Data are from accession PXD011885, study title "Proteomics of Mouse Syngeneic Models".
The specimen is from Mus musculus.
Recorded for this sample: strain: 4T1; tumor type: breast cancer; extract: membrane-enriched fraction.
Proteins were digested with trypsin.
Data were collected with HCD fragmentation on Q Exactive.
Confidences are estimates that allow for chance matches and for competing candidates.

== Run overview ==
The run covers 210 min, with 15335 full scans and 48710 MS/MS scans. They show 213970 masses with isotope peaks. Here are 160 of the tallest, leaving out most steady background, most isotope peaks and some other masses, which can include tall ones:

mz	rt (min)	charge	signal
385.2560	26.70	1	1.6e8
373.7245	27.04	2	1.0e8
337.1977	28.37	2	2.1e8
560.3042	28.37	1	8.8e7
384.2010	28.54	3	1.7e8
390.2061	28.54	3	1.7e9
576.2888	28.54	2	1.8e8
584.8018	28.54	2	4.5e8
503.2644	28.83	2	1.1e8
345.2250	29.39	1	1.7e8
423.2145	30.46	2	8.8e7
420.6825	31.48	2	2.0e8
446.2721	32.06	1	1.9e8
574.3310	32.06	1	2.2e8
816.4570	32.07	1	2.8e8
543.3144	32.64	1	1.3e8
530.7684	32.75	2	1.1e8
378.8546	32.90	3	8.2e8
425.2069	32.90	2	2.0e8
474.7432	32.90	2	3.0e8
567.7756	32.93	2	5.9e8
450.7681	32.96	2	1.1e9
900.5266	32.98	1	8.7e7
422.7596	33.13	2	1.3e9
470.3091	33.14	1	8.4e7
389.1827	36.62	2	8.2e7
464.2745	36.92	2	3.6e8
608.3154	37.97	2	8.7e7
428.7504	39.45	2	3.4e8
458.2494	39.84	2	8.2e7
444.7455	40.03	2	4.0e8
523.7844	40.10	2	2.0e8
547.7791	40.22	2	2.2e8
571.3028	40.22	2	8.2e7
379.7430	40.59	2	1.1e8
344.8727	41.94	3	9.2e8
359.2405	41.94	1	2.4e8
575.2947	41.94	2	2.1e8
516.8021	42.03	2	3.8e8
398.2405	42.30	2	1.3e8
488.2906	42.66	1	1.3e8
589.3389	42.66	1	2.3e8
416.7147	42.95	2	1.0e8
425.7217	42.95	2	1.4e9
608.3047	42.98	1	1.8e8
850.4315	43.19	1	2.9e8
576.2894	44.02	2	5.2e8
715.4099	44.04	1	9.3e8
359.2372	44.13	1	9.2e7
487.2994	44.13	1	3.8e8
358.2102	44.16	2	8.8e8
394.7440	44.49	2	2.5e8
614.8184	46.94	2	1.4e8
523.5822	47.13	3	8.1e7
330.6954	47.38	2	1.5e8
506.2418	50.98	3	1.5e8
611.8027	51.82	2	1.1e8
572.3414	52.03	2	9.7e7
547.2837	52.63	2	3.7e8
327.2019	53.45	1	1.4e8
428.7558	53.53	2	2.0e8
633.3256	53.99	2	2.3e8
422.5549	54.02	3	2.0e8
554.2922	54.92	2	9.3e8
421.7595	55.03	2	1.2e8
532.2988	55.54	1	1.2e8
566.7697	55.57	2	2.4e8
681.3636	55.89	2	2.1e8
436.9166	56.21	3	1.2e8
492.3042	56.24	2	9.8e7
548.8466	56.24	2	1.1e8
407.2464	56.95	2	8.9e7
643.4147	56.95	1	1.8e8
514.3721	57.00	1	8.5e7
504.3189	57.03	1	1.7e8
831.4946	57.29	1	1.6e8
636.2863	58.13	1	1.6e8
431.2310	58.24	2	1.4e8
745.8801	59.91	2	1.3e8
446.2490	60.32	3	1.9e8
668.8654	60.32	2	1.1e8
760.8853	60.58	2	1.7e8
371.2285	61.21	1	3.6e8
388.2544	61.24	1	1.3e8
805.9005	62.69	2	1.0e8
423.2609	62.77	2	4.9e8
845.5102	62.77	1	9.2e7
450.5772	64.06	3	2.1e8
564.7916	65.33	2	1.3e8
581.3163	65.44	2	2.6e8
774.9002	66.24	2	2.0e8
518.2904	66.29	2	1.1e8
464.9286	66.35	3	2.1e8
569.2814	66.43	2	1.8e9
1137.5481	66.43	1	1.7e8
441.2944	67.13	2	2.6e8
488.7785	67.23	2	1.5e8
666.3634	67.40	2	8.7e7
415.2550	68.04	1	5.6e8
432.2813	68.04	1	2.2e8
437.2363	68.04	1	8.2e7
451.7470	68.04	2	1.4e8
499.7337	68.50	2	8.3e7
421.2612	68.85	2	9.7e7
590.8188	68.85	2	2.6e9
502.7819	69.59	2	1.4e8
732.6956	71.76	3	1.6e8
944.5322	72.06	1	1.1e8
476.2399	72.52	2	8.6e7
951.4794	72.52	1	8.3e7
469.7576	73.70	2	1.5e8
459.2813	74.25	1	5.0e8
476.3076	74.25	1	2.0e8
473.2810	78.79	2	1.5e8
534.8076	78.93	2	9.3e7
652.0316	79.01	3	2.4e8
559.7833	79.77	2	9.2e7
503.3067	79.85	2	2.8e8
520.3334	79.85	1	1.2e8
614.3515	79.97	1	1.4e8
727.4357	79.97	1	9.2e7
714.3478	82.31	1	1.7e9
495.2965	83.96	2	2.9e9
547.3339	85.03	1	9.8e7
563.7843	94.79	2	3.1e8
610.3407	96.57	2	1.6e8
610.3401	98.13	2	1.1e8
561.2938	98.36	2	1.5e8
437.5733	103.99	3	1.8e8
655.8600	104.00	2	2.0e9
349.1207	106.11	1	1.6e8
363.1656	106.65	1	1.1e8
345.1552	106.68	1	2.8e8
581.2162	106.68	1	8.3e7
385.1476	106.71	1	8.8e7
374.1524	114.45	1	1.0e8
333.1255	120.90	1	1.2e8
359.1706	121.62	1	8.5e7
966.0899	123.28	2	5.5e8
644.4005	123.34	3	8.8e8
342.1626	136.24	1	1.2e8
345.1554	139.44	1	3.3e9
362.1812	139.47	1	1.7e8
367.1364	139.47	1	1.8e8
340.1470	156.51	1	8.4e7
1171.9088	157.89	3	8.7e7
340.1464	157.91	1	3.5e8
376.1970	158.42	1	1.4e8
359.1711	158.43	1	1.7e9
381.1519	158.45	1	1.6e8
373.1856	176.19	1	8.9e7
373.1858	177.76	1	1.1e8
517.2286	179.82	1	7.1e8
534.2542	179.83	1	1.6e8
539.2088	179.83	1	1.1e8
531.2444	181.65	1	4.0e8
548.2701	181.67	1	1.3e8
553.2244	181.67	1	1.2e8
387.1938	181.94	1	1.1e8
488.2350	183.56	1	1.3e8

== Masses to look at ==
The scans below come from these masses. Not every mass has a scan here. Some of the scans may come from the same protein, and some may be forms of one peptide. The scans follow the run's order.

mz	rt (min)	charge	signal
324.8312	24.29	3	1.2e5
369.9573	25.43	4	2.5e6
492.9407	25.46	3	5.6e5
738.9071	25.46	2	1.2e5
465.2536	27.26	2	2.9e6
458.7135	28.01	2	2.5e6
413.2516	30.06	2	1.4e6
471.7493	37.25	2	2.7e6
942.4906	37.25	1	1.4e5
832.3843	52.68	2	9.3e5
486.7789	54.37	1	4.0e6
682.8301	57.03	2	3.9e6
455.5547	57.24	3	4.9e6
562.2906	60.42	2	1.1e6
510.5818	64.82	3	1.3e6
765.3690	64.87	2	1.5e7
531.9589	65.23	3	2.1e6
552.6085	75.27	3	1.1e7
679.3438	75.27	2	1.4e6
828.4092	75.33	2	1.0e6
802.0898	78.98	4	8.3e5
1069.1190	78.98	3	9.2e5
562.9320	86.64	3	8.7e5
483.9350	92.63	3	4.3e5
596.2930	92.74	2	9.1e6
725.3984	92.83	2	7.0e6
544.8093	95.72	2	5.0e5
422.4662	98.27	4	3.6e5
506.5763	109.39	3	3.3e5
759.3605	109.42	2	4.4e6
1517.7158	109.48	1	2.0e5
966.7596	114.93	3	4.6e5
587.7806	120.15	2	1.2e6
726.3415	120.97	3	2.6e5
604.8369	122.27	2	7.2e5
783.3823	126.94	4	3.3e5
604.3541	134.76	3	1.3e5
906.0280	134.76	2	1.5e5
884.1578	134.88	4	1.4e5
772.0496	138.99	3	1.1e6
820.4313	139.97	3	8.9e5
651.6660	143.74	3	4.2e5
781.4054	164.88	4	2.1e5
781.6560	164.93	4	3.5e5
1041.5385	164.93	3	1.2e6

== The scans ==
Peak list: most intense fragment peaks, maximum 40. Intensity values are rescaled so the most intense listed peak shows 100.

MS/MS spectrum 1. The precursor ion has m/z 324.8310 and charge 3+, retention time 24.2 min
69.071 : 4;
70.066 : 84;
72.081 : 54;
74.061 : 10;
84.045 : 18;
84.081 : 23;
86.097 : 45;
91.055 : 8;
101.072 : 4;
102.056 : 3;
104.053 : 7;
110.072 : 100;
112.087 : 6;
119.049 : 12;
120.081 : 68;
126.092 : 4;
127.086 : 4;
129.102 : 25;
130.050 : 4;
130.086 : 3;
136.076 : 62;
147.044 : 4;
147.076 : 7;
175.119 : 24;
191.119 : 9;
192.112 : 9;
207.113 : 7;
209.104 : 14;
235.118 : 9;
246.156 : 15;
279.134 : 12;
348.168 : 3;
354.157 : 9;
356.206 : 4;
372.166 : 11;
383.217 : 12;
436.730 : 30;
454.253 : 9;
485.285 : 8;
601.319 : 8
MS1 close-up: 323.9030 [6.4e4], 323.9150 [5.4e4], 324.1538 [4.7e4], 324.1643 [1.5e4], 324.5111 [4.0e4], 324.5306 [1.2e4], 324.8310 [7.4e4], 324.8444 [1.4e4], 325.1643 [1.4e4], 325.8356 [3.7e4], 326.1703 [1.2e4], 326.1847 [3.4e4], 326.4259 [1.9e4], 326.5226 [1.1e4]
Peak assignments: 175.119 y1; 246.156 y2; 383.217 y3; 192.112 y3++; 454.253 y4; 601.319 y5; 209.104 b2; 372.166 b3; 354.157 b3-H2O; 110.072 H immonium; 112.087 R-NH3 immonium; 120.081 F immonium; 136.076 Y immonium
Plausible peptides: {"HAYFAHAR": 0.99}

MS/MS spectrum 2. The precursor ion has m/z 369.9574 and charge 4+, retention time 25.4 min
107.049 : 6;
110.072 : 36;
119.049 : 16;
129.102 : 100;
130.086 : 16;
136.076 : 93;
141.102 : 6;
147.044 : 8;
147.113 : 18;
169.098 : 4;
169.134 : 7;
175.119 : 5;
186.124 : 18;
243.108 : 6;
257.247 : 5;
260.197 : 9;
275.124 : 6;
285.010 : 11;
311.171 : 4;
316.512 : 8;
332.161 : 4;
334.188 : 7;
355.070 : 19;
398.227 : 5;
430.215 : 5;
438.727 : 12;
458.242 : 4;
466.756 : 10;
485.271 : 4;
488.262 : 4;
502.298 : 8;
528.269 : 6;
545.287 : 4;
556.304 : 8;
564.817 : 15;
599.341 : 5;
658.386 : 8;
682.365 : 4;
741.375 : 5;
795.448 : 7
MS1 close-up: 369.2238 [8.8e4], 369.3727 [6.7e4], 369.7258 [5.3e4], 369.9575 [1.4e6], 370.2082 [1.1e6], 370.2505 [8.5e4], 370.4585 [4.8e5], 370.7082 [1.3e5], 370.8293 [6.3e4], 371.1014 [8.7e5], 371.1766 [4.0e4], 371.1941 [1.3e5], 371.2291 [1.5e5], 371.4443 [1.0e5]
Peak assignments: 147.113 y1; 260.197 y2; 502.298 y4; 658.386 y6; 795.448 y7; 398.227 y7++; 466.756 y8++; 564.817 y10++; 682.365 b6; 438.727 b8++; 488.262 b9++; 545.287 b10++; 129.102 y1-H2O; 130.086 y1-NH3; 485.271 y4-NH3; 458.242 y8-NH3++; 556.304 y10-NH3++; 332.161 b3-NH3; 430.215 b8-NH3++; 186.124 int. GK; 243.108 int. NQ; 275.124 int. HH; 334.188 int. PVH; 528.269 int. PVHHG; 110.072 H immonium; 136.076 Y immonium
Plausible peptides: {"YGKPVHHGVNQLK": 0.99}

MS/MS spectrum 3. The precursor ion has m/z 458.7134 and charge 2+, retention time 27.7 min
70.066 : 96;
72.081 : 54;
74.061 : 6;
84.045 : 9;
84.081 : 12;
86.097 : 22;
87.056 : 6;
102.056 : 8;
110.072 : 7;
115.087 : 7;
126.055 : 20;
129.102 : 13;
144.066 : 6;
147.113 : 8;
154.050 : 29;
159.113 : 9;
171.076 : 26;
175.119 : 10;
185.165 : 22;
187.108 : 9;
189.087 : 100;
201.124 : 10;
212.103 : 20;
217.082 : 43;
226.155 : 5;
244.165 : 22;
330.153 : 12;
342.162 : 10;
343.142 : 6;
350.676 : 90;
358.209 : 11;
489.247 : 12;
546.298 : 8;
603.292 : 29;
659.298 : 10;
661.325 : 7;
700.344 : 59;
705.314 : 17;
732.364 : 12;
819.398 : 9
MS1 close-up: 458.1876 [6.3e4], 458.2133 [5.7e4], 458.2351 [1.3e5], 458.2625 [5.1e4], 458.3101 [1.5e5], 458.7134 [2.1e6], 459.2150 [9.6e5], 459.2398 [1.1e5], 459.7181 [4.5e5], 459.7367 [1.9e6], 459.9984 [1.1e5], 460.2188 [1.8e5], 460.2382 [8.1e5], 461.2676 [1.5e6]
Peak assignments: 147.113 y1; 244.165 y2; 358.209 y3; 489.247 y4; 603.292 y5; 700.344 y6; 350.676 y6++; 217.082 b2; 129.102 y1-H2O; 226.155 y2-H2O; 342.162 y6-NH3++; 189.087 a2; 212.103 int. PN; 343.142 int. PNM; 70.066 P immonium; 84.045 E-H2O immonium; 84.081 K-NH3 immonium; 87.056 N immonium; 102.056 E immonium
Plausible peptides: {"SEPNMNPK": 0.99}

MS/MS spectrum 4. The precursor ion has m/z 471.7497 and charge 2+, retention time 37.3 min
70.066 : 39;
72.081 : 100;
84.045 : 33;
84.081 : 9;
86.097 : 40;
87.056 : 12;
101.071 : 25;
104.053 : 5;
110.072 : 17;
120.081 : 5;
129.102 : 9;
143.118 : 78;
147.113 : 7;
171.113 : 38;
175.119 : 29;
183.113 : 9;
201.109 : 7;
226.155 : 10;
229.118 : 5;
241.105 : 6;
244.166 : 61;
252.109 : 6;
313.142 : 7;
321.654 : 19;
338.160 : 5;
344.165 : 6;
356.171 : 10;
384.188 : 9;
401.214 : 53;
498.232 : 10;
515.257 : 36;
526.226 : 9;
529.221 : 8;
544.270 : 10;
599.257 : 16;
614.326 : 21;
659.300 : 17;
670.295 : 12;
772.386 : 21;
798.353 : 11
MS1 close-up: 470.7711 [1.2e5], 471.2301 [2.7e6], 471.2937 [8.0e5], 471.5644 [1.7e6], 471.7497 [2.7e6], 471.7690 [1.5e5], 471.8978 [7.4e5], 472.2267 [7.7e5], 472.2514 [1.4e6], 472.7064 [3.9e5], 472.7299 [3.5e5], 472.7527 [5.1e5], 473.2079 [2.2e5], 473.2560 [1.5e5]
Peak assignments: 147.113 y1; 244.166 y2; 544.270 y5; 659.300 y6; 772.386 y7; 171.113 b2; 129.102 y1-H2O; 226.155 y2-H2O; 143.118 a2; 229.118 int. LD; 70.066 P immonium; 72.081 V immonium; 84.081 K-NH3 immonium; 86.097 L/I immonium; 87.056 N immonium
Plausible peptides: {"AVLDANDPK": 0.99}

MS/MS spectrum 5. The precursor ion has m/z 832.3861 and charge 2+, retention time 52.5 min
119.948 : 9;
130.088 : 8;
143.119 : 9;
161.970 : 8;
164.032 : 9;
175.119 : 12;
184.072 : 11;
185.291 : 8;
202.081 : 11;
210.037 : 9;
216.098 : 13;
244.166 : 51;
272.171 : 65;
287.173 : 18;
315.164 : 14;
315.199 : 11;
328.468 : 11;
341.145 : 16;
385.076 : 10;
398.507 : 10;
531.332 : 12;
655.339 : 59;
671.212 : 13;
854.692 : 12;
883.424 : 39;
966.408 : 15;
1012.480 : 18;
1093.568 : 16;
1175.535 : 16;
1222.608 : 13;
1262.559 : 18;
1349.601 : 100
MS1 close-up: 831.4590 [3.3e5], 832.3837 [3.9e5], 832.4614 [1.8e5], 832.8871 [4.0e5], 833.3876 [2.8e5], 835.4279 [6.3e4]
Peak assignments: 244.166 y2; 315.199 y3; 655.339 y6; 883.424 y8; 1012.480 y9; 1175.535 y10; 1262.559 y11; 1349.601 y12; 202.081 b3; 315.164 b4; 130.088 y1-NH3; 184.072 b3-H2O; 287.173 a4; 341.145 int. PQD
Plausible peptides: {"GSGISSYENNPQDAPK": 0.99}

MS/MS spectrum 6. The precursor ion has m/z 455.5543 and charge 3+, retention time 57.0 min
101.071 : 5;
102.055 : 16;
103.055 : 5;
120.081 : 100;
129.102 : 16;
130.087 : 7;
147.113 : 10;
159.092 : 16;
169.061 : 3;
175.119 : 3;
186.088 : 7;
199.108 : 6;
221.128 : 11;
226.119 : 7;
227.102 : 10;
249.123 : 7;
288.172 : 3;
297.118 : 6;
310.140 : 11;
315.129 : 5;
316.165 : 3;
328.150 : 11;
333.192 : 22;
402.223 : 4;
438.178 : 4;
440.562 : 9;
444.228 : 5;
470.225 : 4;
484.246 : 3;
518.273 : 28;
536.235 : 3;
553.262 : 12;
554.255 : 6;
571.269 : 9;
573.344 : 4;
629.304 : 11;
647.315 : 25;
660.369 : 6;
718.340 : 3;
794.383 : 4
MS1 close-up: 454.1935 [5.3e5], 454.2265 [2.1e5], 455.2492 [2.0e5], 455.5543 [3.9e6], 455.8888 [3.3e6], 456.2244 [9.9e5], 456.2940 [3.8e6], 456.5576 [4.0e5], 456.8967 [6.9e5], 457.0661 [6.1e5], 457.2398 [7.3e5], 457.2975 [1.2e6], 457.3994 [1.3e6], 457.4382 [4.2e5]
Peak assignments: 147.113 y1; 333.192 y2; 518.273 y4; 647.315 y5; 794.383 y6; 470.225 b4; 571.269 b5; 718.340 b6; 129.102 y1-H2O; 130.087 y1-NH3; 316.165 y2-NH3; 444.228 y3-NH3; 629.304 y5-H2O; 226.119 b2-H2O; 227.102 b2-NH3; 553.262 b5-H2O; 186.088 int. GQ; 221.128 int. TF-CO; 249.123 int. TF; 297.118 int. EGQ-H2O; 310.140 int. PET-H2O; 315.129 int. EGQ; 328.150 int. PET; 101.071 Q immonium; 102.055 E immonium; 120.081 F immonium; 159.092 W immonium
Plausible peptides: {"DKPETFEGQWK": 0.99}

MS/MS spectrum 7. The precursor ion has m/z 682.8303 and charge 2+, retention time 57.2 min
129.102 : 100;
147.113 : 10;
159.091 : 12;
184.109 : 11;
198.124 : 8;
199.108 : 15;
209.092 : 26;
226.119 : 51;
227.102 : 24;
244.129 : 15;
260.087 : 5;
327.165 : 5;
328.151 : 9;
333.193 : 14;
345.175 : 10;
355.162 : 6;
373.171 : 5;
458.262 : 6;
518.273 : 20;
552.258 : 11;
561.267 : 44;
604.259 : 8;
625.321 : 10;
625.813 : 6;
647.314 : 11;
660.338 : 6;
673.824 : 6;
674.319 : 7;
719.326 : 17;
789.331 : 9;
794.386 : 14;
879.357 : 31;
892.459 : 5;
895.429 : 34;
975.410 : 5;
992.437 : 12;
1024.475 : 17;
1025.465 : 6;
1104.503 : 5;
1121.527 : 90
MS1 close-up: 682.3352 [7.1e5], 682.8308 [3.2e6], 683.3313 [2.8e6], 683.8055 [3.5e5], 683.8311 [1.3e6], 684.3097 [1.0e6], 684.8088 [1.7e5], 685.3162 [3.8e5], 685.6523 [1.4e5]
The same neutral mass as scan 6, in a different charge state and at about the same time. The peaks in common include that scan's y1, y2, y4, y5 and y6.
Peak assignments: 147.113 y1; 333.193 y2; 518.273 y4; 647.314 y5; 794.386 y6; 895.429 y7; 1024.475 y8; 1121.527 y9; 561.267 y9++; 625.321 y10++; 244.129 b2; 129.102 y1-H2O; 1104.503 y9-NH3; 552.258 y9-H2O++; 226.119 b2-H2O; 227.102 b2-NH3; 673.824 parent-H2O++; 674.319 parent-NH3++; 328.151 int. PET; 604.259 int. PETFE; 159.091 W immonium
Plausible peptides: {"DKPETFEGQWK": 0.99}

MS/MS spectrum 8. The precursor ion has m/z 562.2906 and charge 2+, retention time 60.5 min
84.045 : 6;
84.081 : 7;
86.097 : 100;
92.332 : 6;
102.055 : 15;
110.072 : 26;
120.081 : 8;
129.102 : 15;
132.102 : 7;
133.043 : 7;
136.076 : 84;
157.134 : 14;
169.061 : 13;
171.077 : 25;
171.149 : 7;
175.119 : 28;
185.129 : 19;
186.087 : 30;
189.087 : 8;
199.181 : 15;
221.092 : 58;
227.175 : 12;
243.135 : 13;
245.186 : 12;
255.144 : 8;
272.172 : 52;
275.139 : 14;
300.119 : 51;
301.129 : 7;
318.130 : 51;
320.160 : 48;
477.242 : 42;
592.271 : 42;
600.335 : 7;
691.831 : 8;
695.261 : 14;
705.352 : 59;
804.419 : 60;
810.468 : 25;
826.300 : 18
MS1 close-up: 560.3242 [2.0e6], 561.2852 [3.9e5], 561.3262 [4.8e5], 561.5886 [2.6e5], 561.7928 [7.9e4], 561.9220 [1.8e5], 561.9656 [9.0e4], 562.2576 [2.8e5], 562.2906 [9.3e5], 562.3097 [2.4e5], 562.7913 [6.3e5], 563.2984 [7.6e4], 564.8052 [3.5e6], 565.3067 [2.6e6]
Peak assignments: 175.119 y1; 477.242 y5; 592.271 y6; 705.352 y7; 804.419 y8; 221.092 b2; 320.160 b3; 86.097 L/I immonium; 136.076 Y immonium
Plausible peptides: {"YGVVLDAGSSR": 0.99}

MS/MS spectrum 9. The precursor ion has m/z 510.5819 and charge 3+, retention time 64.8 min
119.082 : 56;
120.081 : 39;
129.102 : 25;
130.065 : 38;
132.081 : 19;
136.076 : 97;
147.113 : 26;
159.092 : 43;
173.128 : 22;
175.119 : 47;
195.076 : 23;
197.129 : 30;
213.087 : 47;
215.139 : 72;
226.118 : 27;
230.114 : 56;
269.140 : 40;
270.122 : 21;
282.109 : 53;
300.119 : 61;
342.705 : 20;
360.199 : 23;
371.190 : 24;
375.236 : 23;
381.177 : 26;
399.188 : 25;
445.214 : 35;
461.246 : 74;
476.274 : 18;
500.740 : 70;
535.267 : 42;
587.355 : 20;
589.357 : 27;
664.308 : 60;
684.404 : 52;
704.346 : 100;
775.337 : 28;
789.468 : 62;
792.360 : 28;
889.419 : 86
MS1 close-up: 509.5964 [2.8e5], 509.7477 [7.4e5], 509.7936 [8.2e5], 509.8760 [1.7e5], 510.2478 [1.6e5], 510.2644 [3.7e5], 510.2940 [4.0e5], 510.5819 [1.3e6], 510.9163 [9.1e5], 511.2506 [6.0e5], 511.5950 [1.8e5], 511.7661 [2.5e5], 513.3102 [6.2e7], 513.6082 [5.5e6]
Peak assignments: 175.119 y1; 375.236 y3; 535.267 y4; 664.308 y5; 792.360 y6; 889.419 y7; 445.214 y7++; 775.337 y6-NH3; 215.139 a2; 282.109 int. PDS-H2O; 300.119 int. PDS; 399.188 int. PDSV
Plausible peptides: {"ELPDSVPQEC[+57.0215]TVR": 0.99}

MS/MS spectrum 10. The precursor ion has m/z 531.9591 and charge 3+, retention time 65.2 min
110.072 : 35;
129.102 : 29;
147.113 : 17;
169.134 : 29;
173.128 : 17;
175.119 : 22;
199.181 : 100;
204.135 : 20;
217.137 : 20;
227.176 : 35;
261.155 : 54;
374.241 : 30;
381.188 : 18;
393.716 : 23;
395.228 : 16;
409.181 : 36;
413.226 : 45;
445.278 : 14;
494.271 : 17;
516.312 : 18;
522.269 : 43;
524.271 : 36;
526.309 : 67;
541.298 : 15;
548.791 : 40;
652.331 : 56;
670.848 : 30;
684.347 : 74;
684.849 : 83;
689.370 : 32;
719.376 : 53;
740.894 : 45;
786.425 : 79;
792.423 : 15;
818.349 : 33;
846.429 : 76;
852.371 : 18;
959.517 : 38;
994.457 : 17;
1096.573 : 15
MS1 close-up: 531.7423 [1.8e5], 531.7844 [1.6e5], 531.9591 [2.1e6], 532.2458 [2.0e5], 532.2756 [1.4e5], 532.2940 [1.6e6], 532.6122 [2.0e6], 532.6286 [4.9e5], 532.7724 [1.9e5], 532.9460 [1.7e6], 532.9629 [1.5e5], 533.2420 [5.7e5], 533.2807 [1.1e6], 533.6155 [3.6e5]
Peak assignments: 147.113 y1; 204.135 y2; 261.155 y3; 374.241 y4; 445.278 y5; 516.312 y6; 846.429 y9; 959.517 y10; 1096.573 y11; 548.791 y11++; 684.347 y14++; 740.894 y15++; 227.176 b2; 129.102 y1-H2O; 199.181 a2; 409.181 int. AAEH; 110.072 H immonium; 684.849 y14++ M+1
Plausible peptides: {"ILAAEHLSQDAALGGK": 0.99}

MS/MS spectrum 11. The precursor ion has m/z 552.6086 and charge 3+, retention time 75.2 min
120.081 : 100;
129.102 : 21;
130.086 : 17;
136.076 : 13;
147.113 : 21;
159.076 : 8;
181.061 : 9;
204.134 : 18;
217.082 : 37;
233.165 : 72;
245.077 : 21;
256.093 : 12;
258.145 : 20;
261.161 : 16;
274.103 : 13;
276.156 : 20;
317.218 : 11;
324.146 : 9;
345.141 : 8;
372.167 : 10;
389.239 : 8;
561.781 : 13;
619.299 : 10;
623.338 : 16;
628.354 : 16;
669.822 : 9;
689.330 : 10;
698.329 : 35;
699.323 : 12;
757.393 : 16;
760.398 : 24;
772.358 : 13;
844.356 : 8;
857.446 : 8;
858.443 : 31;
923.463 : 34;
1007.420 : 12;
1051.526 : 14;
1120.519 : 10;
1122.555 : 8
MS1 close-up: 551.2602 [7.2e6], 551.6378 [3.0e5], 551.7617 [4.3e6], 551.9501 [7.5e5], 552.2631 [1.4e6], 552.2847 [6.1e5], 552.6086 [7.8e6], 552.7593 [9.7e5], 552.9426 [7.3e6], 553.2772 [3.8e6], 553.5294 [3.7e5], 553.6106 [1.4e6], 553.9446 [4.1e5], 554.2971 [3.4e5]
Peak assignments: 147.113 y1; 276.156 y2; 389.239 y3; 623.338 y5; 760.398 y6; 923.463 y7; 1051.526 y8; 1122.555 y9; 561.781 y9++; 619.299 y10++; 669.822 y11++; 698.329 y12++; 261.161 b2; 129.102 y1-H2O; 130.086 y1-NH3; 258.145 y2-H2O; 689.330 y12-H2O++; 233.165 a2; 159.076 int. GT; 217.082 int. TD; 256.093 int. GTD-H2O; 274.103 int. GTD; 345.141 int. GTDA; 372.167 int. YHA; 120.081 F immonium; 136.076 Y immonium
Plausible peptides: {"LFGTDAQYHAYIEK": 0.99}

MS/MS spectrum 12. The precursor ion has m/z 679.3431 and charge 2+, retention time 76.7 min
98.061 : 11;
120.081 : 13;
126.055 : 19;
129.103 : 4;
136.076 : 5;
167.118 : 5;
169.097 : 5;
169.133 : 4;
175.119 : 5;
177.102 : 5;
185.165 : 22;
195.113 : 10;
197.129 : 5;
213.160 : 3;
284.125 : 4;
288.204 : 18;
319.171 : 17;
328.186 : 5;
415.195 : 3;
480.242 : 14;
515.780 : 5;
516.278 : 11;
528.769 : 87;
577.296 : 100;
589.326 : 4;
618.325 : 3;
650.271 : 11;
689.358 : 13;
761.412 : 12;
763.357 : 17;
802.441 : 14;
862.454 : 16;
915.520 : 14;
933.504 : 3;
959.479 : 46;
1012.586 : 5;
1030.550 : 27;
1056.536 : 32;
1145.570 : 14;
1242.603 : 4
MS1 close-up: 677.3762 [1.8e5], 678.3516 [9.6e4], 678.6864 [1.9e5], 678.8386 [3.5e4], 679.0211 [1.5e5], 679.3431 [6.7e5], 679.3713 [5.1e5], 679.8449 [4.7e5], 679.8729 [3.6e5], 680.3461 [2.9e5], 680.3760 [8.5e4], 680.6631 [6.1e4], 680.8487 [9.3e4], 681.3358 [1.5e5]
Peak assignments: 175.119 y1; 319.171 y3; 650.271 y6; 763.357 y7; 959.479 y9; 480.242 y9++; 1056.536 y10; 528.769 y10++; 577.296 y11++; 177.102 a2; 167.118 int. PP-CO; 169.133 int. PV-CO; 195.113 int. PP; 197.129 int. PV; 120.081 F immonium
Plausible peptides: {"GFPPPVLSEDGSR": 0.99}
Probable second peptide in the scan: VIDPATATSVDLR [z=2] - 213.160 b2; 288.204 y2; 328.186 b3; 589.326 y5; 761.412 y7; 933.504 y9; 1030.550 y10

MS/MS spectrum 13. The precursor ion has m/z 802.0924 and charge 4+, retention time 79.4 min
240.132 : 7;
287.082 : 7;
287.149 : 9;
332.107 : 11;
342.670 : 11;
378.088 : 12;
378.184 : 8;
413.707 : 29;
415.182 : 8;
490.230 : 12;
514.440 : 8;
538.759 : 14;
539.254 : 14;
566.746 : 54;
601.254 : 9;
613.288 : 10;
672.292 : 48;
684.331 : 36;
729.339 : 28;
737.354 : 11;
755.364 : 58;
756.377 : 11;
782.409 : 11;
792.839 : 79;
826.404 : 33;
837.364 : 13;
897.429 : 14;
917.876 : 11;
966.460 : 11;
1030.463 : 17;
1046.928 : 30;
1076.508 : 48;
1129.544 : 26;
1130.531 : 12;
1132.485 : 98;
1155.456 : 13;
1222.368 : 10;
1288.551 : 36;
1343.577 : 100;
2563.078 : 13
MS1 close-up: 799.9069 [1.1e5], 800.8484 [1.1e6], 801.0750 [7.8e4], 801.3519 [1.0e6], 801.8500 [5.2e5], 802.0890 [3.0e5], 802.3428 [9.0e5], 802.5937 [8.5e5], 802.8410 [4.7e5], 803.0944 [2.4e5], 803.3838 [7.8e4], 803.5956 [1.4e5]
Peak assignments: 601.254 y4; 1132.485 y9; 566.746 y9++; 1343.577 y11; 672.292 y11++; 837.364 y14++; 1046.928 y18++; 613.288 b8; 684.331 b9; 755.364 b10; 826.404 b11; 897.429 b12; 737.354 b10-H2O; 966.460 b13-H2O; 332.107 int. SED; 378.088 int. C[+57.0215]GC[+57.0215]
Plausible peptides: {"TPGAAASGAAAASEDGSC[+57.0215]GC[+57.0215]LPNPGTFEEC[+57.0215]HR": 0.85, "PTGAAASGAAAASEDGSC[+57.0215]GC[+57.0215]LPNPGTFEEC[+57.0215]HR": 0.05}
These differ by one swap of neighbours.

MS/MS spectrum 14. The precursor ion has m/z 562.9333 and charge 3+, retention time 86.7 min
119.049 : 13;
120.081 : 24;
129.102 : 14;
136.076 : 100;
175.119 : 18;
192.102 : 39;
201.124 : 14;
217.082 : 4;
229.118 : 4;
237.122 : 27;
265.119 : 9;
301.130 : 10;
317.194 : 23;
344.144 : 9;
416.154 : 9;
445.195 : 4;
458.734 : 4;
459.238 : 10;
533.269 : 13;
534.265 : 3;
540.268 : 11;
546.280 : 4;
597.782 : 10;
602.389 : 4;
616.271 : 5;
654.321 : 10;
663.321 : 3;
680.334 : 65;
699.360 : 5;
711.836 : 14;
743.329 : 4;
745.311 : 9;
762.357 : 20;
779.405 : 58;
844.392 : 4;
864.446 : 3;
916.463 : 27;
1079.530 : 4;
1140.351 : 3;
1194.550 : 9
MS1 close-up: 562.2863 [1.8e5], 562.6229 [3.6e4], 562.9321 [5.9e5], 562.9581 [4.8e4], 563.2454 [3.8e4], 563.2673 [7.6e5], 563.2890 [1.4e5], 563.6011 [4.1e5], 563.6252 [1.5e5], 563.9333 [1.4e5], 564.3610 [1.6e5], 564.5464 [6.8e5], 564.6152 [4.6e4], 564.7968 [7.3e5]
Peak assignments: 175.119 y1; 317.194 y3; 533.269 y5; 680.334 y6; 779.405 y7; 916.463 y8; 458.734 y8++; 1079.530 y9; 540.268 y9++; 1194.550 y10; 597.782 y10++; 654.321 y11++; 711.836 y12++; 762.357 y13++; 265.119 b2; 237.122 a2; 201.124 int. DI-CO; 217.082 int. TD; 229.118 int. DI; 301.130 int. YH; 344.144 int. DID; 416.154 int. DYH; 445.195 int. TDID; 120.081 F immonium; 136.076 Y immonium
Plausible peptides: {"YTDIDYHVFTDAAR": 0.99}

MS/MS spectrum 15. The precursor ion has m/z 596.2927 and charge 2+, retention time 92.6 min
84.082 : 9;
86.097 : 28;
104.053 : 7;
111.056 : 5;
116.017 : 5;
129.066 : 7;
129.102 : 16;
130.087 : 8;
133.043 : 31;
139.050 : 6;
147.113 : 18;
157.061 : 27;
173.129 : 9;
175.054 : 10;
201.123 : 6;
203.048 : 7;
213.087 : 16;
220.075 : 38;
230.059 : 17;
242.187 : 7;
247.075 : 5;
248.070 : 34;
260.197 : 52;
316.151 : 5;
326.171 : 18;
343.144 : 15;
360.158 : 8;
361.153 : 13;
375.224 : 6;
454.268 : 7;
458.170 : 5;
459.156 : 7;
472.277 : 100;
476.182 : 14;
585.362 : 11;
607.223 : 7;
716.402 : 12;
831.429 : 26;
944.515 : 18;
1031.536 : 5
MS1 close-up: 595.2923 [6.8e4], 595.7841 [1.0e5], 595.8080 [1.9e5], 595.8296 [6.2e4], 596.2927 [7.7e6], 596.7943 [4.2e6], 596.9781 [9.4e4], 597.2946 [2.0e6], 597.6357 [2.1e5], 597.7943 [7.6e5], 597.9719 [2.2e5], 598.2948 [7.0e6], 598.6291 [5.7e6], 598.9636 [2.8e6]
Peak assignments: 147.113 y1; 260.197 y2; 375.224 y3; 472.277 y4; 585.362 y5; 716.402 y6; 831.429 y7; 944.515 y8; 1031.536 y9; 248.070 b2; 361.153 b3; 476.182 b4; 607.223 b5; 129.102 y1-H2O; 130.087 y1-NH3; 242.187 y2-H2O; 454.268 y4-H2O; 230.059 b2-H2O; 343.144 b3-H2O; 458.170 b4-H2O; 133.043 a1; 220.075 a2; 173.129 int. SL-CO; 201.123 int. SL; 213.087 int. PD; 247.075 int. DM; 316.151 int. SLD; 326.171 int. IPD; 360.158 int. LDM; 84.082 K-NH3 immonium; 86.097 L/I immonium; 104.053 M immonium
Plausible peptides: {"C[+57.0215]SLDMIPDLK": 0.99}

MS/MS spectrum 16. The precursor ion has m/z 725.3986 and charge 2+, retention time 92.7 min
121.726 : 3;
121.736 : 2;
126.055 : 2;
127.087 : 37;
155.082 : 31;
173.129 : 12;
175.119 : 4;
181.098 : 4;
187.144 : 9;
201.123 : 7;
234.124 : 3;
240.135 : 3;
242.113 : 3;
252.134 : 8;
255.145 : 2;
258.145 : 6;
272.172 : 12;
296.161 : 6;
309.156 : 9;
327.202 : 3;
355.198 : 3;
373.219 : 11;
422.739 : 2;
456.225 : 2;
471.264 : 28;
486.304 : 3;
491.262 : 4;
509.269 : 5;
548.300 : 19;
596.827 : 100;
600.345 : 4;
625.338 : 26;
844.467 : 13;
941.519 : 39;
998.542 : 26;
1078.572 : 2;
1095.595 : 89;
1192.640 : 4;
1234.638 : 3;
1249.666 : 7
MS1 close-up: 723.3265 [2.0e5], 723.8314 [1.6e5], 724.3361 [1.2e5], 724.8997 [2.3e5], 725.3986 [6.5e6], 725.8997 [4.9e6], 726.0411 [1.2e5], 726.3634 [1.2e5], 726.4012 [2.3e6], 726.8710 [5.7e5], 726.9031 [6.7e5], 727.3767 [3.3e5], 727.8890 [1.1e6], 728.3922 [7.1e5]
Peak assignments: 175.119 y1; 272.172 y2; 373.219 y3; 486.304 y4; 600.345 y5; 844.467 y7; 422.739 y7++; 941.519 y8; 471.264 y8++; 998.542 y9; 1095.595 y10; 548.300 y10++; 1192.640 y11; 596.827 y11++; 1249.666 y12; 625.338 y12++; 201.123 b2; 258.145 b3; 355.198 b4; 509.269 b6; 255.145 y2-NH3; 1078.572 y10-NH3; 240.135 b3-H2O; 491.262 b6-H2O; 173.129 a2; 327.202 a4; 127.087 int. GP-CO; 155.082 int. GP; 252.134 int. GPP; 309.156 int. GPPG; 456.225 int. PPFN
Plausible peptides: {"SLGPPGPPFNITPR": 0.99}

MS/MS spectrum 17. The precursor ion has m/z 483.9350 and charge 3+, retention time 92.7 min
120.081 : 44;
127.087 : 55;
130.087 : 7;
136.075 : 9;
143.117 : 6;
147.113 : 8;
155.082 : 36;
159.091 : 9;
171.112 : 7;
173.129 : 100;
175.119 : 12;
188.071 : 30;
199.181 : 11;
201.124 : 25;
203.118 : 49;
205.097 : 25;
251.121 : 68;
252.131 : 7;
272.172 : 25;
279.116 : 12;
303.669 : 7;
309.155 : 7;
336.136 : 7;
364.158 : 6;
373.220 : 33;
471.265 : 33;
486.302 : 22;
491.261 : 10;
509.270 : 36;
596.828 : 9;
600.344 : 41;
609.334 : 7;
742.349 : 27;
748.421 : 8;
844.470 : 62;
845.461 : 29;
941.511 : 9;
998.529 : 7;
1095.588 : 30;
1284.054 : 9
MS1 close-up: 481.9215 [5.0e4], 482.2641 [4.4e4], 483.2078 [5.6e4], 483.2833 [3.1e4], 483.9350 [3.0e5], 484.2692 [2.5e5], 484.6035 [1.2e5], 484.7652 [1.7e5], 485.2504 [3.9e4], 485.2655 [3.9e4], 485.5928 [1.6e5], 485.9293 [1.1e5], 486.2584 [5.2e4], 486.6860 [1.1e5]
The same neutral mass as scan 16, at another charge and at about the same time. The peaks in common include that scan's y4, y5, y7, y8, y8++, y9, y10 and y11++.
Peak assignments: 175.119 y1; 272.172 y2; 373.220 y3; 486.302 y4; 600.344 y5; 844.470 y7; 941.511 y8; 471.265 y8++; 998.529 y9; 1095.588 y10; 596.828 y11++; 201.124 b2; 509.270 b6; 491.261 b6-H2O; 173.129 a2; 127.087 int. GP-CO; 143.117 int. LG-CO; 155.082 int. GP; 171.112 int. LG; 309.155 int. GPPG; 120.081 F immonium
Plausible peptides: {"SLGPPGPPFNITPR": 0.99}

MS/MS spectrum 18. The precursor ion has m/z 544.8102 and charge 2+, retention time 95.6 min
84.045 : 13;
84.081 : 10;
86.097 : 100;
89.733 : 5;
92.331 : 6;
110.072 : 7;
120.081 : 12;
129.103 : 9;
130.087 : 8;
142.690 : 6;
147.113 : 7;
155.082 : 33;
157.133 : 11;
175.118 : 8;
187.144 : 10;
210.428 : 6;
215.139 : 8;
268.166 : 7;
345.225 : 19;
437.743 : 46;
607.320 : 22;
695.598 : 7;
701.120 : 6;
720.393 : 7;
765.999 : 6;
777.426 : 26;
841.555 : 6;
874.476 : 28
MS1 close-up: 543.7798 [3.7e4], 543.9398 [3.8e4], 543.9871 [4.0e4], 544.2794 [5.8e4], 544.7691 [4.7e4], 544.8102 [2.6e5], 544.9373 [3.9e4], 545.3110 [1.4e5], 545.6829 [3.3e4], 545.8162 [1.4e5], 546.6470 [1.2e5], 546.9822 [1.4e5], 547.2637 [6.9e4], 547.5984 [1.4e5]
Peak assignments: 175.118 y1; 345.225 y3; 607.320 y5; 777.426 y7; 874.476 y8; 437.743 y8++; 215.139 b2; 187.144 a2; 155.082 int. PG; 268.166 int. PGL; 86.097 L/I immonium; 120.081 F immonium
Plausible peptides: {"LTPGLFDLGR": 0.99}

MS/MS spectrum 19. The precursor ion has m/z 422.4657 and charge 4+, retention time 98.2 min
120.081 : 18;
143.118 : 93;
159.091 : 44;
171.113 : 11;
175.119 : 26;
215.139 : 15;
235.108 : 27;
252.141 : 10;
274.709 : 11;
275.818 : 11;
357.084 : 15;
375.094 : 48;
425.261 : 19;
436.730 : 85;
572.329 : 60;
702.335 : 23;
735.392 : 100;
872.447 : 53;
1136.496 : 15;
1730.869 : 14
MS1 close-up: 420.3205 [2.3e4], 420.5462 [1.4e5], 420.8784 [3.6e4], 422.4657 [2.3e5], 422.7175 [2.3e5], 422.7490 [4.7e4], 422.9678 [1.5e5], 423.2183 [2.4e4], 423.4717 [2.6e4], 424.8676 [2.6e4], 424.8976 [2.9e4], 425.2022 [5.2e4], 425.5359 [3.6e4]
Peak assignments: 175.119 y1; 425.261 y3; 572.329 y4; 735.392 y5; 872.447 y6; 436.730 y6++; 171.113 b2; 143.118 a2; 120.081 F immonium; 159.091 W immonium
Plausible peptides: {"AVIEDTWHYFLHR": 0.99}

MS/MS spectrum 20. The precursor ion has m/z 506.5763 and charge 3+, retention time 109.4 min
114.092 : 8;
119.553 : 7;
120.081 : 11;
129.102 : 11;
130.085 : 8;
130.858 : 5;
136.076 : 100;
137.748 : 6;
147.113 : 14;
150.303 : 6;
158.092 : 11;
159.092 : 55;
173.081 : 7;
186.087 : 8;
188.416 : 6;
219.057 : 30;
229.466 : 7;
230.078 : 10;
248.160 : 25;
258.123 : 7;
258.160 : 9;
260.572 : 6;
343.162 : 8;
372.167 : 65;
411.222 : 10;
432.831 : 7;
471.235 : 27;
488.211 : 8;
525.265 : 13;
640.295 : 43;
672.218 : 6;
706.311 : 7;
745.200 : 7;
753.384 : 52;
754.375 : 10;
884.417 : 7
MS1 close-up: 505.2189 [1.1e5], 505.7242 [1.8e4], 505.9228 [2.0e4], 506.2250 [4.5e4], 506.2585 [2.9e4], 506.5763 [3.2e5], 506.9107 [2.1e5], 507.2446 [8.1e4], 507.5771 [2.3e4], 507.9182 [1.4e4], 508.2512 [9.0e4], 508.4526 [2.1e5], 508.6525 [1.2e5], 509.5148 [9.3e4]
Peak assignments: 147.113 y1; 248.160 y2; 411.222 y3; 525.265 y4; 640.295 y5; 753.384 y6; 884.417 y7; 186.087 b2; 372.167 b3; 471.235 b4; 129.102 y1-H2O; 130.085 y1-NH3; 158.092 a2; 230.078 int. DN; 258.123 int. AW; 343.162 int. LDN; 136.076 Y immonium; 159.092 W immonium
Plausible peptides: {"NAWVYMLDNYTK": 0.99}

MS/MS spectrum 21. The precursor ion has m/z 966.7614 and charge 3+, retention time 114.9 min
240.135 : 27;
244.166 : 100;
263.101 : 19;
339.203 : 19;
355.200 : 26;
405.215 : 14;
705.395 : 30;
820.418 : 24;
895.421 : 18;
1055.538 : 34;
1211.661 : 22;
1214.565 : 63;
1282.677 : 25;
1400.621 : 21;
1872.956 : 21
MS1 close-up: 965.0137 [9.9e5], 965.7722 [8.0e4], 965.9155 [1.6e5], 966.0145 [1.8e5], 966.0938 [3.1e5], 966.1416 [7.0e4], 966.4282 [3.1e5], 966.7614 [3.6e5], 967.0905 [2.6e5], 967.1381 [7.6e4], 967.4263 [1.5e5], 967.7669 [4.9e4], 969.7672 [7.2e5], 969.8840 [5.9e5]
Peak assignments: 244.166 y2; 705.395 y6; 820.418 y7; 1214.565 y10; 1400.621 y12; 355.200 y3-NH3; 240.135 b3-H2O; 339.203 b4-H2O; 405.215 int. IYQ
Plausible peptides: {"VASVFDFNAC[+57.0215]QEQDAC[+57.0215]SFDGIYQPK via the M+2 peak": 0.60, "another sequence or form": 0.40}

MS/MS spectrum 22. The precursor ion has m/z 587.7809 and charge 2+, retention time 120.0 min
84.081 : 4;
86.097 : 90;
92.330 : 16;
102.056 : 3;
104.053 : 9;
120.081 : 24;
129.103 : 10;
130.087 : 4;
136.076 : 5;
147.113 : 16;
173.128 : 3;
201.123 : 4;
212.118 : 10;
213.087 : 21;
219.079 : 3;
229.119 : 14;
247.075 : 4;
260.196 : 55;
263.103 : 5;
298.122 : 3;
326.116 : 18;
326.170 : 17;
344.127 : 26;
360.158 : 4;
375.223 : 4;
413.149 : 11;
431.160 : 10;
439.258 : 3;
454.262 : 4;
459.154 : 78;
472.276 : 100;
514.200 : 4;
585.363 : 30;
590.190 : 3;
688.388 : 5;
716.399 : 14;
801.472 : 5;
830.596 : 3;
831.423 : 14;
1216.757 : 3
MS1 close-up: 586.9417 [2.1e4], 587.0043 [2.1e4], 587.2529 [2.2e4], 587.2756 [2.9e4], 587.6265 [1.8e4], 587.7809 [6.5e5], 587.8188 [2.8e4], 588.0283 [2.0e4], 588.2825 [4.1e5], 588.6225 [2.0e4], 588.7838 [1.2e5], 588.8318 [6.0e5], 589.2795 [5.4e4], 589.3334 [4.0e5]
Against scan 15, the neutral mass is about 17.02 Da lighter. Recurring here: that scan's y1, y2, y3, y4, y5, y6 and y7. Shifted by that mass: that scan's b3 to 344.127, b4 to 459.154, b5 to 590.190.
Peak assignments: 147.113 y1; 260.196 y2; 375.223 y3; 472.276 y4; 585.363 y5; 716.399 y6; 831.423 y7; 344.127 b3; 459.154 b4; 590.190 b5; 129.103 y1-H2O; 130.087 y1-NH3; 454.262 y4-H2O; 326.116 b3-H2O; 431.160 a4; 173.128 int. SL-CO; 201.123 int. SL; 213.087 int. PD; 219.079 int. DM-CO; 229.119 int. LD; 247.075 int. DM; 326.170 int. IPD; 360.158 int. LDM; 84.081 K-NH3 immonium; 86.097 L/I immonium; 104.053 M immonium
Plausible peptides: {"C[+39.9949]SLDMIPDLK": 0.70, "another sequence or form": 0.30}

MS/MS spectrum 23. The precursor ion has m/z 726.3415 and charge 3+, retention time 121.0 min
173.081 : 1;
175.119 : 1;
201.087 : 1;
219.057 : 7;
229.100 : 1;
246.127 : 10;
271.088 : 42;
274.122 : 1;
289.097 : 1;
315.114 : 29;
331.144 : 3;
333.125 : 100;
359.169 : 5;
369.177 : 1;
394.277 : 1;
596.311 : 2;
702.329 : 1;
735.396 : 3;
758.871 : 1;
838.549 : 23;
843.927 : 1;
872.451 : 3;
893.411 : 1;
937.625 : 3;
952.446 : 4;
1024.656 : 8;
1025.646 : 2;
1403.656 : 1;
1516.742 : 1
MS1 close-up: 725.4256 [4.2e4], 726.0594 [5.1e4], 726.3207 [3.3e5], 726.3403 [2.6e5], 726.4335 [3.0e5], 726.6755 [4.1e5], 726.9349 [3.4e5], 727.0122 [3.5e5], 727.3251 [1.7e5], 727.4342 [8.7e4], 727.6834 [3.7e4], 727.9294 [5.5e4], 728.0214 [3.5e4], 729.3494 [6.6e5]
Against scan 19, the neutral mass is about 490.17 Da heavier. Recurring here: scan 19's y1, y5 and y6.
Peak assignments: 175.119 y1; 735.396 y5; 872.451 y6; 1403.656 y10; 702.329 y10++; 1516.742 y11; 758.871 y11++; 843.927 y13++; 952.446 y15++; 274.122 b2; 331.144 b3; 246.127 a2
Plausible peptides: {"C[+57.0215]LGC[+57.0215]AVIEDTWHYFLHR": 0.90}

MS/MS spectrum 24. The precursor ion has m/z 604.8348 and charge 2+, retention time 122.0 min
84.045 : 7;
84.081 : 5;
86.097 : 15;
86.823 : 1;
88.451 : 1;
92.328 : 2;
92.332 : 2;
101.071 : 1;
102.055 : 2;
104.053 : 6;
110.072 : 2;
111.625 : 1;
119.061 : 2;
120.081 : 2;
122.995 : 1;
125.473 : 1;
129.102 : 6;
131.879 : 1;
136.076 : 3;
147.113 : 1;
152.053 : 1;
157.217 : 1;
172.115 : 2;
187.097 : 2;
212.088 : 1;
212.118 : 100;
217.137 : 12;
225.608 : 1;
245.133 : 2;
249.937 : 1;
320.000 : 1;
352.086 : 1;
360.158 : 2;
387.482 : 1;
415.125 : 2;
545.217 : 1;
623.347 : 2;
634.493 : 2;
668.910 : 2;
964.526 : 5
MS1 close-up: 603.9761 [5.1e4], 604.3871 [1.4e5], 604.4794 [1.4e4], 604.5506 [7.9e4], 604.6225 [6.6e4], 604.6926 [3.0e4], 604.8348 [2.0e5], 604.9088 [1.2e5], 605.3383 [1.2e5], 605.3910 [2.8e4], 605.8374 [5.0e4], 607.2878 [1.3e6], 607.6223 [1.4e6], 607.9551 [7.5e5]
Peak assignments: 147.113 y1; 623.347 y5; 964.526 y8; 245.133 b2; 360.158 b3; 129.102 y1-H2O; 217.137 a2; 84.045 E-H2O immonium; 84.081 K-NH3 immonium; 86.097 L/I immonium; 102.055 E immonium; 104.053 M immonium; 136.076 Y immonium
Plausible peptides: {"MLDILAEYLK": 0.90}

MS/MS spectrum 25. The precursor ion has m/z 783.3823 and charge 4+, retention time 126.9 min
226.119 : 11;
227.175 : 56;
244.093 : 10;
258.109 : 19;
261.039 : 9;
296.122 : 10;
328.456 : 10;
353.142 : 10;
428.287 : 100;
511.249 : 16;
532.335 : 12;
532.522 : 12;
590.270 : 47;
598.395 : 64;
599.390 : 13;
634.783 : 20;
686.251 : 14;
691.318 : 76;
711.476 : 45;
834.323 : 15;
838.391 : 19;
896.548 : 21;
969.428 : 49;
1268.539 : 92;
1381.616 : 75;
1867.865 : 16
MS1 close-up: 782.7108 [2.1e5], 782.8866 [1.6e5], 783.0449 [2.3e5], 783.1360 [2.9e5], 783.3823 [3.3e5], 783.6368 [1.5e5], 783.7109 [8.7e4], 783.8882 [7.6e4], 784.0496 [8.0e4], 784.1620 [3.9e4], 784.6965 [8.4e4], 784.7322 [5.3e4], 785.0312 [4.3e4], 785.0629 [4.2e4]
Peak assignments: 1268.539 y10; 634.783 y10++; 1381.616 y11; 691.318 y11++; 244.093 b2
Plausible peptides: {"DQFLVVGAEEGIYTLNLHELHEDTMEK": 0.60, "another sequence or form": 0.40}

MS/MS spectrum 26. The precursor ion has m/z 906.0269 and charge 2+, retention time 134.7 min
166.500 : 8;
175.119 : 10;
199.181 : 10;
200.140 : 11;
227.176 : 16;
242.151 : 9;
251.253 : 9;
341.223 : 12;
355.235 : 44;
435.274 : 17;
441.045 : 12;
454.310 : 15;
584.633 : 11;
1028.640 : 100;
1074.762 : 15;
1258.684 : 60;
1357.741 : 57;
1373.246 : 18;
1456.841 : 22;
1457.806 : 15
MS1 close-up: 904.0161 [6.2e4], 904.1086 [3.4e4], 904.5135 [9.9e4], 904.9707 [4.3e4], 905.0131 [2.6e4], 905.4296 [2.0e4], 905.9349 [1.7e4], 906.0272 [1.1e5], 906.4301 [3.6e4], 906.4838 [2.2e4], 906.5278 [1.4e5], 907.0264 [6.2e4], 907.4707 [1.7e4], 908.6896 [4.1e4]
Peak assignments: 175.119 y1; 435.274 y3; 1028.640 y9; 1258.684 y11; 1357.741 y12; 1456.841 y13; 227.176 b2; 355.235 b3; 454.310 b4; 199.181 a2; 242.151 int. LQ
Plausible peptides: {"LLQVVDDPQALAIFLR": 0.90}

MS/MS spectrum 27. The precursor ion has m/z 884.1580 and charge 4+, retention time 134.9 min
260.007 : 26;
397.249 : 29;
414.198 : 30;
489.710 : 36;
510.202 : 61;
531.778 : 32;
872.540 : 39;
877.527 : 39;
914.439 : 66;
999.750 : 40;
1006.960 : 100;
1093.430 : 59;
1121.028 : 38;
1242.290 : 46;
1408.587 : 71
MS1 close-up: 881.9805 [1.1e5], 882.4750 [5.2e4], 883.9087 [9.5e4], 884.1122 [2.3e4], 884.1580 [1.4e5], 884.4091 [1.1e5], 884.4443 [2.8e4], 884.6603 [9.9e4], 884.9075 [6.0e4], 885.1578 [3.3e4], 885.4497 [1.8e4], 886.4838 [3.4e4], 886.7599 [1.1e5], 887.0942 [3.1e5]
Peak assignments: 1006.960 y16++; 1121.028 y18++; 489.710 b8++; 1093.430 b9; 1408.587 b12; 414.198 int. N[+0.9840]AVQ
Plausible peptides: {"DALRDEYDDLSDLN[+0.9840]AVQMESVREWEMQFK": 0.30, "DALRDEYDDLSDLNAVQMESVREWEMQFK via the M+1 peak": 0.20, "another sequence or form": 0.50}

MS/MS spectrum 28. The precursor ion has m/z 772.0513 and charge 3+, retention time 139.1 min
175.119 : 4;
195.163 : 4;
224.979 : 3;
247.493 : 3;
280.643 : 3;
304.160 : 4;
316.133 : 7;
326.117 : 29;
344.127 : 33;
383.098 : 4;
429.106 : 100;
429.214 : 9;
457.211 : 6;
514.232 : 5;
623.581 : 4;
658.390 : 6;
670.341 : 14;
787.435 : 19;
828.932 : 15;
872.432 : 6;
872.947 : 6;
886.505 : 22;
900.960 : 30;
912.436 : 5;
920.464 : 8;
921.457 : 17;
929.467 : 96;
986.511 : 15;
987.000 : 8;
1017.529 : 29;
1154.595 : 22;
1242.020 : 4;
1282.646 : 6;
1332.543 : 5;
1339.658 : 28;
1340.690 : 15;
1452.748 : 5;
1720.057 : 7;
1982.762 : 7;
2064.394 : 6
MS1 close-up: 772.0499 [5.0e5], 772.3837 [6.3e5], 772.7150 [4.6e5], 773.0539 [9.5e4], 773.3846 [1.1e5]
Peak assignments: 175.119 y1; 304.160 y2; 658.390 y5; 787.435 y6; 886.505 y7; 1017.529 y8; 1154.595 y9; 1282.646 y10; 1339.658 y11; 670.341 y11++; 1452.748 y12; 828.932 y14++; 872.432 y15++; 900.960 y16++; 929.467 y17++; 344.127 b3; 457.211 b4; 514.232 b5; 920.464 y17-H2O++; 326.117 b3-H2O; 316.133 a3; 429.214 a4
Plausible peptides: {"C[+39.9949]TVIGGSGFLGQHMVEQLLER": 0.70, "another sequence or form": 0.30}

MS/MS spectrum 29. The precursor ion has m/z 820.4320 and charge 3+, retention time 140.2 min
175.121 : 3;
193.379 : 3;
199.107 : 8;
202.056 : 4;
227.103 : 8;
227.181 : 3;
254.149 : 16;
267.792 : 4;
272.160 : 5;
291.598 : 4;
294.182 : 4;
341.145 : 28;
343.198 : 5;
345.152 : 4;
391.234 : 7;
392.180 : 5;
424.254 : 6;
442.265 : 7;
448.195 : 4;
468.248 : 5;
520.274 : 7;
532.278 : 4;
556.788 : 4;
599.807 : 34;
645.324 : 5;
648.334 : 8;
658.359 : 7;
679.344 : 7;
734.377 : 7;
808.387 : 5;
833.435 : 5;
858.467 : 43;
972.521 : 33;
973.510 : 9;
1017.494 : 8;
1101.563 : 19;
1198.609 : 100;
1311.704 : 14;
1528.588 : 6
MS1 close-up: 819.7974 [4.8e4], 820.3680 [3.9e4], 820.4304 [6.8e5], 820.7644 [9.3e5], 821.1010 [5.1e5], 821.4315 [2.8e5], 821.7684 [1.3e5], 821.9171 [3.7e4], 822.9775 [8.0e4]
Peak assignments: 294.182 y2; 391.234 y3; 520.274 y4; 648.334 y5; 858.467 y7; 972.521 y8; 1101.563 y9; 1198.609 y10; 599.807 y10++; 1311.704 y11; 272.160 b3; 343.198 b4; 442.265 b5; 734.377 b7; 833.435 b8; 254.149 b3-H2O; 424.254 b5-H2O; 1017.494 b10-H2O; 199.107 int. PE-CO; 227.103 int. PE; 341.145 int. PEN; 392.180 int. VEY; 468.248 int. PLQE; 679.344 int. PENPLQ
Plausible peptides: {"ASLAVEYVDSLLPENPLQEPFK": 0.99}

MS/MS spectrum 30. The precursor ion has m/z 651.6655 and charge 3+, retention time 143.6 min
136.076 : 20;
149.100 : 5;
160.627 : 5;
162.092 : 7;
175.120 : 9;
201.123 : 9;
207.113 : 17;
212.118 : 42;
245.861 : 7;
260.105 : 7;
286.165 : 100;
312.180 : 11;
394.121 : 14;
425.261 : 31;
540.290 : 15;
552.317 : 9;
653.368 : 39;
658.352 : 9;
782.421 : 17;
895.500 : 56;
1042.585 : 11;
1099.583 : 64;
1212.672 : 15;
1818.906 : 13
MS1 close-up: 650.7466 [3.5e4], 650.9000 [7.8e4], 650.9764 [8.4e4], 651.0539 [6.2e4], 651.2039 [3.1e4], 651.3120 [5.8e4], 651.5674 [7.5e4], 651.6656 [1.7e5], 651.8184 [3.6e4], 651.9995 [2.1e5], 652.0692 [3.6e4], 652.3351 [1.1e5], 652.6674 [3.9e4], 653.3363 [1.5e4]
Peak assignments: 175.120 y1; 312.180 y2; 425.261 y3; 540.290 y4; 653.368 y5; 782.421 y6; 895.500 y7; 1042.585 y8; 1099.583 y9; 1212.672 y10; 207.113 a2; 201.123 int. SL; 136.076 Y immonium
Plausible peptides: {"FSLDDYLGFLELDLHR": 0.99}

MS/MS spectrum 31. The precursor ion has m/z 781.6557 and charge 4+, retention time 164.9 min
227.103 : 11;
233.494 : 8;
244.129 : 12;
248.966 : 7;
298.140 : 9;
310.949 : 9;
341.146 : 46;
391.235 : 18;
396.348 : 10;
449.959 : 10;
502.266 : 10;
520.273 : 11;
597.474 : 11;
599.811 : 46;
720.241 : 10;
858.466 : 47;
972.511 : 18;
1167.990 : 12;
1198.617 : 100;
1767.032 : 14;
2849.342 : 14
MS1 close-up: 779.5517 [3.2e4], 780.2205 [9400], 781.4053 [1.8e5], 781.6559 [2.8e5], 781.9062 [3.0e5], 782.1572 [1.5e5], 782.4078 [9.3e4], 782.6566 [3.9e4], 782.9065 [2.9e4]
Peak assignments: 391.235 y3; 520.273 y4; 858.466 y7; 972.511 y8; 1198.617 y10; 599.811 y10++; 244.129 b3; 502.266 y4-H2O; 227.103 int. PE; 341.146 int. PEN
Plausible peptides: {"SVGVFSSASLAVEYVDSLLPENPLQEPFK via the M+1 peak": 0.60, "another sequence or form": 0.40}

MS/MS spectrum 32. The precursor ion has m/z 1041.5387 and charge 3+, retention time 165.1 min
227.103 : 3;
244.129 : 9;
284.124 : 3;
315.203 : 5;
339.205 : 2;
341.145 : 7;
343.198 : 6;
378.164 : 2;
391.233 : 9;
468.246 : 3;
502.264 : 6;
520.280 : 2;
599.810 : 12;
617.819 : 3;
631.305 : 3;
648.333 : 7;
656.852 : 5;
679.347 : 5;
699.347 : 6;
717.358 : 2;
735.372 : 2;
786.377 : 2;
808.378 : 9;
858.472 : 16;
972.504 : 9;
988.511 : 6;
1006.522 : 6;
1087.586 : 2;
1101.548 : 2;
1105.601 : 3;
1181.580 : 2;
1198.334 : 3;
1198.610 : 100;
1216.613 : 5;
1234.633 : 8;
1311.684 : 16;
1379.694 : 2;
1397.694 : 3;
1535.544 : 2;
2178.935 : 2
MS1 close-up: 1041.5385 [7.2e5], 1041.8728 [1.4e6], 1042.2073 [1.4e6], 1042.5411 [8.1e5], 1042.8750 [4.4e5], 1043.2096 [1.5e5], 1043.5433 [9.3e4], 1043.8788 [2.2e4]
Against scan 29, this peptide measures about 663.32 Da heavier. Shared peaks include that scan's y4, y5, y7, y8, y9, y10, y10++ and y11. Moved by the same mass: that scan's b4 to 1006.522 (b11 here), b5 to 1105.601 (b12 here), b7 to 1397.694 (b14 here).
Peak assignments: 391.233 y3; 520.280 y4; 648.333 y5; 858.472 y7; 972.504 y8; 1101.548 y9; 1198.610 y10; 599.810 y10++; 1311.684 y11; 244.129 b3; 343.198 b4; 735.372 b8; 1006.522 b11; 1105.601 b12; 1234.633 b13; 1397.694 b14; 502.264 y4-H2O; 631.305 y5-NH3; 1181.580 y10-NH3; 717.358 b8-H2O; 988.511 b11-H2O; 1087.586 b12-H2O; 1216.613 b13-H2O; 1379.694 b14-H2O; 315.203 a4; 227.103 int. PE; 339.205 int. PLQ; 341.145 int. PEN; 378.164 int. YVD; 468.246 int. PLQE
Plausible peptides: {"SVGVFSSASLAVEYVDSLLPENPLQEPFK": 0.99}

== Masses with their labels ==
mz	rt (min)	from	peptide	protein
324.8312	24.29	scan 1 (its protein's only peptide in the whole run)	HAYFAHAR	Crnkl1 (rests on one peptide)
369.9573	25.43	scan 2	YGKPVHHGVNQLK	Rpl15
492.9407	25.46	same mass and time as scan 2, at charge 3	YGKPVHHGVNQLK	Rpl15
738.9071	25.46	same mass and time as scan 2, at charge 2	YGKPVHHGVNQLK	Rpl15
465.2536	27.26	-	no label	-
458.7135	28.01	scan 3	SEPNMNPK	Myof
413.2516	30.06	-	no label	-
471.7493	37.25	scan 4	AVLDANDPK	Nsdhl
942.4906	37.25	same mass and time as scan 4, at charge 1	AVLDANDPK	Nsdhl
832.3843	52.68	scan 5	GSGISSYENNPQDAPK	Entpd3
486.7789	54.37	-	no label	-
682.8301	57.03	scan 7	DKPETFEGQWK	Msmo1
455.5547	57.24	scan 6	DKPETFEGQWK	Msmo1
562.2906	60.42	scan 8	YGVVLDAGSSR	Entpd3
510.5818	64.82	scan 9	ELPDSVPQEC[+57.0215]TVR	Myof
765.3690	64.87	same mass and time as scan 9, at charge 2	ELPDSVPQEC[+57.0215]TVR	Myof
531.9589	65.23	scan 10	ILAAEHLSQDAALGGK	Nsdhl
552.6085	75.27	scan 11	LFGTDAQYHAYIEK	Msmo1
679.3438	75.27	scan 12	GFPPPVLSEDGSR	Myof
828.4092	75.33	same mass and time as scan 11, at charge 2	LFGTDAQYHAYIEK	Msmo1
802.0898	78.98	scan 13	TPGAAASGAAAASEDGSC[+57.0215]GC[+57.0215]LPNPGTFEEC[+57.0215]HR	Tomm40
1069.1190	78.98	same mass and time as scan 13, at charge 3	TPGAAASGAAAASEDGSC[+57.0215]GC[+57.0215]LPNPGTFEEC[+57.0215]HR	Tomm40
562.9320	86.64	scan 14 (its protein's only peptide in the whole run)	YTDIDYHVFTDAAR	Pigm (rests on one peptide)
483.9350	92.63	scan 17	SLGPPGPPFNITPR	Myof
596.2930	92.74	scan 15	C[+57.0215]SLDMIPDLK	Myof
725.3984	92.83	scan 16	SLGPPGPPFNITPR	Myof
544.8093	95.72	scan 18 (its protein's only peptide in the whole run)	LTPGLFDLGR	Trpm4 (rests on one peptide)
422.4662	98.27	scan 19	AVIEDTWHYFLHR	Msmo1
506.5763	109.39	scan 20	NAWVYMLDNYTK	Msmo1
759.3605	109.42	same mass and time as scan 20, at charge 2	NAWVYMLDNYTK	Msmo1
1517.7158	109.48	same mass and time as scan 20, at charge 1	NAWVYMLDNYTK	Msmo1
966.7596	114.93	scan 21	VASVFDFNAC[+57.0215]QEQDAC[+57.0215]SFDGIYQPK via the M+2 peak (uncertain)	Entpd3, if the peptide is right
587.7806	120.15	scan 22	C[+39.9949]SLDMIPDLK (uncertain)	Myof, if the peptide is right
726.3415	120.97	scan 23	C[+57.0215]LGC[+57.0215]AVIEDTWHYFLHR	Msmo1
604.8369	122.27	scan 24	MLDILAEYLK	Chd1
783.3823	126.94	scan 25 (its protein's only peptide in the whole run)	DQFLVVGAEEGIYTLNLHELHEDTMEK (uncertain)	Map4k2, if the peptide is right (rests on one peptide)
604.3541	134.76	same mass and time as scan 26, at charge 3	LLQVVDDPQALAIFLR	Grwd1
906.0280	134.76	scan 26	LLQVVDDPQALAIFLR	Grwd1
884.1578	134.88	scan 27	DALRDEYDDLSDLN[+0.9840]AVQMESVREWEMQFK (only a guess)	Pgrmc2, if the peptide is right
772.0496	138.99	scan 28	C[+39.9949]TVIGGSGFLGQHMVEQLLER (uncertain)	Nsdhl, if the peptide is right
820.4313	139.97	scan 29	ASLAVEYVDSLLPENPLQEPFK	Msmo1
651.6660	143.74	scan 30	FSLDDYLGFLELDLHR	Myof
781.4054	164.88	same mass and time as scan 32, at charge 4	SVGVFSSASLAVEYVDSLLPENPLQEPFK	Msmo1
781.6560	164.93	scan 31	SVGVFSSASLAVEYVDSLLPENPLQEPFK via the M+1 peak (uncertain)	Msmo1, if the peptide is right
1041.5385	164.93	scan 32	SVGVFSSASLAVEYVDSLLPENPLQEPFK	Msmo1

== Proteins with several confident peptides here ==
- Scans 3, 9, 12, 15, 16, 17 and 30: 6 peptides of Myoferlin (Myof, Q69ZN7). These scans cover residues 1531-1543, 1672-1684, 1757-1770, 1880-1895, 1906-1915 and 1975-1982 of its 2048 residues. Scan 22 may belong here too.
- Scans 4 and 10: 2 peptides of Sterol-4-alpha-carboxylate 3-dehydrogenase, decarboxylating (Nsdhl, Q9R1J0). These scans cover residues 171-179 and 237-252 of its 362 residues. Scan 28 may belong here too.
- Scans 5 and 8: 2 peptides of Ectonucleoside triphosphate diphosphohydrolase 3 (Entpd3, Q8BFW6). These scans cover residues 57-67 and 96-111 of its 529 residues. Scan 21 may belong here too.
- Scans 6, 7, 11, 19, 20, 23, 29 and 32: 7 peptides of Methylsterol monooxygenase 1 (Msmo1, Q9CRA4). These scans cover residues 6-46, 86-96, 142-158 and 271-284 of its 293 residues. Scan 31 may belong here too.